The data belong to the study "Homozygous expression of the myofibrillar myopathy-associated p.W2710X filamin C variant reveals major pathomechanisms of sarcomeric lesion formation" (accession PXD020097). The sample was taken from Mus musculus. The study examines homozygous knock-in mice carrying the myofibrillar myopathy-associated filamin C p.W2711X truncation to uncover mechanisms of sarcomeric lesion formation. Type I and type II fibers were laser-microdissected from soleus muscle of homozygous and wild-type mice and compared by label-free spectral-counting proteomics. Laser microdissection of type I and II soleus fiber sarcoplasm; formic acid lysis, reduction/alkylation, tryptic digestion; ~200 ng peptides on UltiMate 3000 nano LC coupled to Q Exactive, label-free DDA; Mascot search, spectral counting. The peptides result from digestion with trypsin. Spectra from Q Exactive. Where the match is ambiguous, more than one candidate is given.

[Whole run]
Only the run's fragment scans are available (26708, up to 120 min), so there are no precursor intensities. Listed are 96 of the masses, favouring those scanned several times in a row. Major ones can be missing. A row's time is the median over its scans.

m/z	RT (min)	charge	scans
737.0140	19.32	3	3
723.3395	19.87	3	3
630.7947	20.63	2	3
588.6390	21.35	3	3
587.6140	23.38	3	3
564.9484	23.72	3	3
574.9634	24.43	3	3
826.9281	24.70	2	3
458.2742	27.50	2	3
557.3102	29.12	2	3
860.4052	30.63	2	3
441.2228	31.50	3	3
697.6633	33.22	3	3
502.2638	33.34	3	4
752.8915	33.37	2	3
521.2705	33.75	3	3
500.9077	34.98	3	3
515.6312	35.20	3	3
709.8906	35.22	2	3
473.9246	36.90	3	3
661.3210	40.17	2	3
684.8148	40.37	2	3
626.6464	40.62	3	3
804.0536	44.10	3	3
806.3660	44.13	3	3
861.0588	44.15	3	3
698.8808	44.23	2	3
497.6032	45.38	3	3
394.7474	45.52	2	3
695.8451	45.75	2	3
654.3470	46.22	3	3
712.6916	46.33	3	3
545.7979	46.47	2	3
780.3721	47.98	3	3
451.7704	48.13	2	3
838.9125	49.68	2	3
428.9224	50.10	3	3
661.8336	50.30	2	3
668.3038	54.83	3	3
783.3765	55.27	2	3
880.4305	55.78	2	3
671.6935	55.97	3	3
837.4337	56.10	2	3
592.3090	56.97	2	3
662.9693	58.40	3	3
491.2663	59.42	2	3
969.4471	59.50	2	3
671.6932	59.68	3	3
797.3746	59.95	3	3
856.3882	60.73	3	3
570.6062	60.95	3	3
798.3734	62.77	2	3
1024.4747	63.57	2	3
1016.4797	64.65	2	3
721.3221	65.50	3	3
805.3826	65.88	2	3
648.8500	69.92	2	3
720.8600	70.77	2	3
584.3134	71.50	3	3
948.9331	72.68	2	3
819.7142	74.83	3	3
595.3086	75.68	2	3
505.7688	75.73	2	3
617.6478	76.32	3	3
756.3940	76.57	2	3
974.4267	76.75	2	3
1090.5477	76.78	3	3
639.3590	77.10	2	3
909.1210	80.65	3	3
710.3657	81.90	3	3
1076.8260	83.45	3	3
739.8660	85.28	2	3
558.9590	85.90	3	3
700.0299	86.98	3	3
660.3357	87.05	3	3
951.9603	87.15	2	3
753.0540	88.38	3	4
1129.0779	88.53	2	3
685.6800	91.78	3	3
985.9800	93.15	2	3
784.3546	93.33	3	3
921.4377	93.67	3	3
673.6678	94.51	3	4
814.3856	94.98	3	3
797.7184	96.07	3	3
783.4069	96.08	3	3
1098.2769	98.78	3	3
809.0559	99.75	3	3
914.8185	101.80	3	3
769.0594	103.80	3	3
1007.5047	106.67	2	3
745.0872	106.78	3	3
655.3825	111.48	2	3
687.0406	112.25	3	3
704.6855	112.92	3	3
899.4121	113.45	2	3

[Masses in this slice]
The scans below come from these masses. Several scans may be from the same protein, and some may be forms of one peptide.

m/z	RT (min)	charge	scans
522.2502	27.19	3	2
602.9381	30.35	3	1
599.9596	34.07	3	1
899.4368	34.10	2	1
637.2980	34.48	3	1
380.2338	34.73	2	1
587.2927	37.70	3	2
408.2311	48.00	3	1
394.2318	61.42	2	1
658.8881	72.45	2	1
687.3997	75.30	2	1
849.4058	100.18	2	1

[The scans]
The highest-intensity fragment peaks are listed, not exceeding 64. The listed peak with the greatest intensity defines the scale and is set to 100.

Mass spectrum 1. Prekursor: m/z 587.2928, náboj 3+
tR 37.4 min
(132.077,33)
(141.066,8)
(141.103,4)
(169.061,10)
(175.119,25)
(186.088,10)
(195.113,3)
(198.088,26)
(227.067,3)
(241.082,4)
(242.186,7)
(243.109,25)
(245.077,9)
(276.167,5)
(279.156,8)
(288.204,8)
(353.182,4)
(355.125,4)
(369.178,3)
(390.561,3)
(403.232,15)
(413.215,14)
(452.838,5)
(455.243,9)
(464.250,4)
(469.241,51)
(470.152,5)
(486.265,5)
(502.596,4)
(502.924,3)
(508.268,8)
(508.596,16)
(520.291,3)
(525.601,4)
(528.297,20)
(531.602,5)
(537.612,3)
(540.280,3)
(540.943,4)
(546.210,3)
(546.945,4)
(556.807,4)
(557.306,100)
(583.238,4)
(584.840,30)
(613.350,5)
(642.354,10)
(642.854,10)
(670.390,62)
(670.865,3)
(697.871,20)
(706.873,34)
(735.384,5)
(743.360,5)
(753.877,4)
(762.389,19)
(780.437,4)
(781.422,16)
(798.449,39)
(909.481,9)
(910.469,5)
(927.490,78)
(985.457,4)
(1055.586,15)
First choice: ERSLALEEEQRQDR isolated at M+1
How sure: outside chance
Competing matches: ERSLALEEEQ[Deamidated]RQDR (outside chance); ERSLALEEEQRQ[Deamidated]DR (outside chance)
From: Protein-cysteine N-palmitoyltransferase HHAT-like protein (Hhatl, Q9D1G3), if the peptide is right
Fragment assignments (top candidate):
- b5, 557.306
- b6, 670.390
- b4-NH3, 469.241
- y1, 175.119
- b7-H2O, 781.422
- b5²⁺, 279.156
- b4, 486.265
- b8-H2O, 910.469
- b5-NH3, 540.280

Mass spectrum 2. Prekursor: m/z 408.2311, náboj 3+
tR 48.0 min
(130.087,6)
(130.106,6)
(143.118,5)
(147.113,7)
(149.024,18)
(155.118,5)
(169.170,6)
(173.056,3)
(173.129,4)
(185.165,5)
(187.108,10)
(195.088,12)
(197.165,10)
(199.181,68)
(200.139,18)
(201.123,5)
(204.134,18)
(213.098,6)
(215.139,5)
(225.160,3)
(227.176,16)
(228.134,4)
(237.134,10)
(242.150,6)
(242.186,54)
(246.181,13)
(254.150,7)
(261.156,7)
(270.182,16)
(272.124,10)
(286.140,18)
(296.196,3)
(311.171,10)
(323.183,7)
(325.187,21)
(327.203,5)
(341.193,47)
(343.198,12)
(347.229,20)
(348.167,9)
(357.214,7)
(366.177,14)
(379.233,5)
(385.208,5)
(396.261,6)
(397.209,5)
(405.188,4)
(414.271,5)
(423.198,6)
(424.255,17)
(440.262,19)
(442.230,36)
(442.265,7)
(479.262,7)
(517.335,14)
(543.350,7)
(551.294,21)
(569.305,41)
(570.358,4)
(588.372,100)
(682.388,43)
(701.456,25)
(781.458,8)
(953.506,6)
First choice: [Carbamidomethyl]-VLGDVIEVHGK
How sure: favoured
From: Alpha-crystallin B chain (Cryab, P23927), if the peptide is right
Fragment assignments:
- a2, 242.186
- y3, 341.193
- y6, 682.388
- y5, 569.305
- b4, 442.230
- y5-H2O, 551.294
- y4, 440.262
- y2, 204.134
- int(LGD), 286.140
- b2, 270.182
- int(EVH), 366.177
- int(GDV), 272.124
- y2-NH3, 187.108
- int(EVH-H2O), 348.167
- y7, 781.458
- y1, 147.113
- y3-H2O, 323.183
- int(IEVH), 479.262
- y1-NH3, 130.087
- y9, 953.506
- int(EVHG), 423.198
- b3, 327.203
- int(LGDV), 385.208

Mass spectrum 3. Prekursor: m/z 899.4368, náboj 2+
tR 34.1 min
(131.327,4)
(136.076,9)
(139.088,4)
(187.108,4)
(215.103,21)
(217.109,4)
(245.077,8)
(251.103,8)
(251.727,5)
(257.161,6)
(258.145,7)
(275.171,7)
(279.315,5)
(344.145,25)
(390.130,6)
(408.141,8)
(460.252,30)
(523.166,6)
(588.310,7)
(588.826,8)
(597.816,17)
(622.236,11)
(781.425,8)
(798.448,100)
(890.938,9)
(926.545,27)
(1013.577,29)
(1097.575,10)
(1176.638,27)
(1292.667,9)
First choice: VDEYDYSKPIQGQQK
How sure: secure
From: Succinate dehydrogenase [ubiquinone] flavoprotein subunit, mitochondrial (Sdha, Q8K2B3)
Fragment assignments:
- y7, 798.448
- y4, 460.252
- y9, 1013.577
- y10, 1176.638
- y8, 926.545
- b3, 344.145
- b2, 215.103
- b5, 622.236
- imm. Y, 136.076
- int(YS), 251.103
- y10²⁺, 588.826
- y7-NH3, 781.425
- int(DE), 245.077
- int(DEY), 408.141
- y5, 588.310
- y2, 275.171
- y2-NH3, 258.145
- int(DEY-H2O), 390.130
- int(DEYD), 523.166
- y2-H2O, 257.161
- a2, 187.108

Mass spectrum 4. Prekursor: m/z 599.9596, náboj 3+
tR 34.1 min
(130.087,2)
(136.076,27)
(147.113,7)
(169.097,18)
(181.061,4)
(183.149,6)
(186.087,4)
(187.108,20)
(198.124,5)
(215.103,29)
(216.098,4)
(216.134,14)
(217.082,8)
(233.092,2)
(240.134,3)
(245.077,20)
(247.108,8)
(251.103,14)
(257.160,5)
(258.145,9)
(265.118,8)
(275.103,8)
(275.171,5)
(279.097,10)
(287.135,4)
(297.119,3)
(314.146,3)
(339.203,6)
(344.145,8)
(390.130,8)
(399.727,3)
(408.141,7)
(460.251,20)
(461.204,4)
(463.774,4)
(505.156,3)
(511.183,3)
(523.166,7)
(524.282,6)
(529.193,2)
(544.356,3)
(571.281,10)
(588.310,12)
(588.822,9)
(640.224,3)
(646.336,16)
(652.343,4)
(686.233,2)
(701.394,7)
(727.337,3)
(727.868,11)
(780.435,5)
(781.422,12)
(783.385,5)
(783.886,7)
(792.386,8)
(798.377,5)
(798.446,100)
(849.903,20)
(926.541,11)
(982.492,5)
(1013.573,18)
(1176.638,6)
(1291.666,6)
The same neutral mass as scan 3, at another charge and at about the same time. Shared peaks include scan 3's y2, y4, y5, y7, y8, y9, y10 and y10²⁺.
First choice: VDEYDYSKPIQGQQK
How sure: secure
From: Succinate dehydrogenase [ubiquinone] flavoprotein subunit, mitochondrial (Sdha, Q8K2B3)
Fragment assignments:
- y7, 798.446
- b2, 215.103
- imm. Y, 136.076
- y14²⁺, 849.903
- a2, 187.108
- y4, 460.251
- int(DE), 245.077
- y9, 1013.573
- y11²⁺, 646.336
- int(YS), 251.103
- int(SK), 216.134
- y5, 588.310
- y7-NH3, 781.422
- y8, 926.541
- y12²⁺, 727.868
- int(YD), 279.097
- y5-NH3, 571.281
- y10²⁺, 588.822
- y2-NH3, 258.145
- int(DE-CO), 217.082
- int(DEY-H2O), 390.130
- b3, 344.145
- y13²⁺, 792.386
- int(DEYD), 523.166
- int(DEY), 408.141
- y6, 701.394
- y13-H2O²⁺ M+1, 783.886
- y1, 147.113
- int(PIQGQ), 524.282
- int(PIQ), 339.203
- y11, 1291.666
- y10, 1176.638
- int(SK-H2O), 198.124
- y2-H2O, 257.160
- y13-H2O²⁺, 783.385
- y2, 275.171
- int(PIQGQQ), 652.343
- y8²⁺, 463.774
- int(QG), 186.087
- y7²⁺, 399.727
- int(QGQ), 314.146
- y1-NH3, 130.087
- int(YS-H2O), 233.092
- int(YDYS), 529.193

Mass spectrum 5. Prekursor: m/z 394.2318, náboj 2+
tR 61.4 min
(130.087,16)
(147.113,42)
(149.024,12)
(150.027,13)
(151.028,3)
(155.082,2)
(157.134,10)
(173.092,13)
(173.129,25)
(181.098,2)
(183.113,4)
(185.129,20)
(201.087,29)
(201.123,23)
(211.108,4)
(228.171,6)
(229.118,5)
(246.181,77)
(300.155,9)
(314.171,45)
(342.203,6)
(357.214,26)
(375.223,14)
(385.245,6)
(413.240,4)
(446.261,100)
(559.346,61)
First choice: [Formyl]-VTIAEVK
How sure: favoured
From: Transcription factor AP-2-delta (Tfap2d, Q91ZK0), if the peptide is right
Fragment assignments:
- y4, 446.261
- y2, 246.181
- y5, 559.346
- int(IAE), 314.171
- y1, 147.113
- int(AE), 201.087
- y3-H2O, 357.214
- a2, 201.123
- int(IA), 185.129
- y1-NH3, 130.087
- y3, 375.223
- int(AE-CO), 173.092
- int(IA-CO), 157.134
- int(AEV), 300.155
- b3, 342.203
- a4, 385.245
- y2-H2O, 228.171
- b2, 229.118
- b4, 413.240
- b2-H2O, 211.108

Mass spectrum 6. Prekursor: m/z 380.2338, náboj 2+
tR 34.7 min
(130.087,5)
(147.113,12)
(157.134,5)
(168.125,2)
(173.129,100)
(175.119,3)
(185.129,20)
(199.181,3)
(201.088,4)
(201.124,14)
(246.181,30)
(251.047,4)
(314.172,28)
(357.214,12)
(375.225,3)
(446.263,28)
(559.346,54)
First choice: VTIAEVK
How sure: probable
From: Transcription factor AP-2-delta (Tfap2d, Q91ZK0)
Fragment assignments:
- a2, 173.129
- y5, 559.346
- y2, 246.181
- int(IAE), 314.172
- y4, 446.263
- int(IA), 185.129
- b2, 201.124
- y3-H2O, 357.214
- y1, 147.113
- int(IA-CO), 157.134
- y1-NH3, 130.087
- int(AE), 201.088
- y3, 375.225

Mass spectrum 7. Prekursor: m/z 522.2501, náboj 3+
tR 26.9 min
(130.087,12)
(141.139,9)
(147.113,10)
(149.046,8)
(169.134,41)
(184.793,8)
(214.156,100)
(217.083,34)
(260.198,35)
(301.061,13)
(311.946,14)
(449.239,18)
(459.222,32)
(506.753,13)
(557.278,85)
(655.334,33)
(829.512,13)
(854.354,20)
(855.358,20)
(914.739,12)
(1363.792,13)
First choice: unknown

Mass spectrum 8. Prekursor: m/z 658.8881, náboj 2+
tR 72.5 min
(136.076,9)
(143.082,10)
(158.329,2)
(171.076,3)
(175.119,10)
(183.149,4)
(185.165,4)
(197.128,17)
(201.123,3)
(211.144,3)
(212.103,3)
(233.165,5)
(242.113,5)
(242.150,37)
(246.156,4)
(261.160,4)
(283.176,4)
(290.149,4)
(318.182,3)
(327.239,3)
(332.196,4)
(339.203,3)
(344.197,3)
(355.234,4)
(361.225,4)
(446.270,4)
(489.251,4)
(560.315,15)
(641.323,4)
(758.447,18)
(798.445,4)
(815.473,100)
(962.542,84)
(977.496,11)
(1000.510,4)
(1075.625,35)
First choice: AAVLFGVVNTVAR
How sure: secure
From: Protein-cysteine N-palmitoyltransferase HHAT-like protein (Hhatl, Q9D1G3)
Fragment assignments:
- y8, 815.473
- y9, 962.542
- b3, 242.150
- y10, 1075.625
- y7, 758.447
- y5, 560.315
- y1, 175.119
- b2, 143.082
- int(LF-CO), 233.165
- b4, 355.234
- y2, 246.156
- int(LF), 261.160
- y4, 446.270
- y8-NH3, 798.445
- int(LFG), 318.182
- int(TV), 201.123
- a4, 327.239

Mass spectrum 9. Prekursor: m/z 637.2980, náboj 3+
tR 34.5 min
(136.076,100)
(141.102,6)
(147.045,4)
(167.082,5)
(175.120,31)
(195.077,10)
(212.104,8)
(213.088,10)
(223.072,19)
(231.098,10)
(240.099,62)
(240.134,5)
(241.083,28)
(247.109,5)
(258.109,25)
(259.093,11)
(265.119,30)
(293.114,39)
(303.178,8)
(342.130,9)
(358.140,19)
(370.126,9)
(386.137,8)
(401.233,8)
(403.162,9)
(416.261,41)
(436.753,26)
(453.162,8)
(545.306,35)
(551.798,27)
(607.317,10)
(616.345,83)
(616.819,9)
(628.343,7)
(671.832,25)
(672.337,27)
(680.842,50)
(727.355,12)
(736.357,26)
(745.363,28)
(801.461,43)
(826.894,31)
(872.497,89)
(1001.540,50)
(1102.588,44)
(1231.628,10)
First choice: no reliable match

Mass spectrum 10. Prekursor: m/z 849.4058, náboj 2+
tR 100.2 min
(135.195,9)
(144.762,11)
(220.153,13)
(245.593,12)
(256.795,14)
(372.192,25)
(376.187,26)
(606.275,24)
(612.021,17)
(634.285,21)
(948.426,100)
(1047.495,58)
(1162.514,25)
First choice: QFIFDVVNEGGESEK
How sure: probable
From: Ryanodine receptor 1 (Ryr1, E9PZQ0)
Fragment assignments:
- y9, 948.426
- y10, 1047.495
- int(IFD), 376.187
- b3-NH3, 372.192
- y11, 1162.514
- y6, 606.275
- b5-NH3, 634.285

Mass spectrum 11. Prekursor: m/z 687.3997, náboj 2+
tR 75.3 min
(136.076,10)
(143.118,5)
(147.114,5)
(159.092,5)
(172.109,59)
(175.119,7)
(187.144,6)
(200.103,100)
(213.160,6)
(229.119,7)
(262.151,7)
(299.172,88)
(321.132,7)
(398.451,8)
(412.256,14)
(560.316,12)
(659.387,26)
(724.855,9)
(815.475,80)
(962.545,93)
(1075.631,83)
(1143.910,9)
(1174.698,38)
Compared with scan 8, the neutral mass is about 57.02 Da heavier. Shared peaks include scan 8's y1, y5, y8, y9 and y10. Shifted by that mass: that scan's b2 to 200.103, b3 to 299.172, b4 to 412.256.
First choice: [Carbamidomethyl]-AAVLFGVVNTVAR
How sure: favoured
From: Protein-cysteine N-palmitoyltransferase HHAT-like protein (Hhatl, Q9D1G3), if the peptide is right
Fragment assignments:
- b2, 200.103
- y9, 962.545
- b3, 299.172
- y10, 1075.631
- y8, 815.475
- a2, 172.109
- y11, 1174.698
- y6, 659.387
- b4, 412.256
- y5, 560.316
- y1, 175.119
- int(VL), 213.160

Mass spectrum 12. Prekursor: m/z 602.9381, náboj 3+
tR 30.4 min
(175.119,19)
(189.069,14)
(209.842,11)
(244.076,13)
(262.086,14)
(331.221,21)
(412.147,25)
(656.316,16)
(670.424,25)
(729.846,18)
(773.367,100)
First choice: C[Carbamidomethyl]TSFALESC[Carbamidomethyl]AHPDRR
How sure: probable
From: Protein-cysteine N-palmitoyltransferase HHAT-like protein (Hhatl, Q9D1G3)
Fragment assignments:
- y13²⁺, 773.367
- y2, 331.221
- y1, 175.119
- y12²⁺, 729.846
- y11²⁺, 656.316
- b2, 262.086
- b2-H2O, 244.076

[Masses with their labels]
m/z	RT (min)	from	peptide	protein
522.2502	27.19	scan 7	no label	-
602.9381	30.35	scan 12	C[Carbamidomethyl]TSFALESC[Carbamidomethyl]AHPDRR	Hhatl
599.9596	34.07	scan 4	VDEYDYSKPIQGQQK	Sdha
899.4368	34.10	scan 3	VDEYDYSKPIQGQQK	Sdha
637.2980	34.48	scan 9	no label	-
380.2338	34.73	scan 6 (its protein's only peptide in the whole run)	VTIAEVK	Tfap2d (rests on one peptide)
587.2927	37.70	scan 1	ERSLALEEEQRQDR isolated at M+1 (only a guess)	Hhatl, if the peptide is right
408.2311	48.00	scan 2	[Carbamidomethyl]-VLGDVIEVHGK (uncertain)	Cryab, if the peptide is right
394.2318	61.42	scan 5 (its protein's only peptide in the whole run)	[Formyl]-VTIAEVK (uncertain)	Tfap2d, if the peptide is right (rests on one peptide)
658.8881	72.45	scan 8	AAVLFGVVNTVAR	Hhatl
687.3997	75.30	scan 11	[Carbamidomethyl]-AAVLFGVVNTVAR (uncertain)	Hhatl, if the peptide is right
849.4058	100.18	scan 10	QFIFDVVNEGGESEK	Ryr1

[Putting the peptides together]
- Scans 8 and 12: 2 peptides of Protein-cysteine N-palmitoyltransferase HHAT-like protein (Hhatl, Q9D1G3). These scans cover residues 187-201 and 302-314 of its 503 residues. Scans 1 and 11 may belong here too.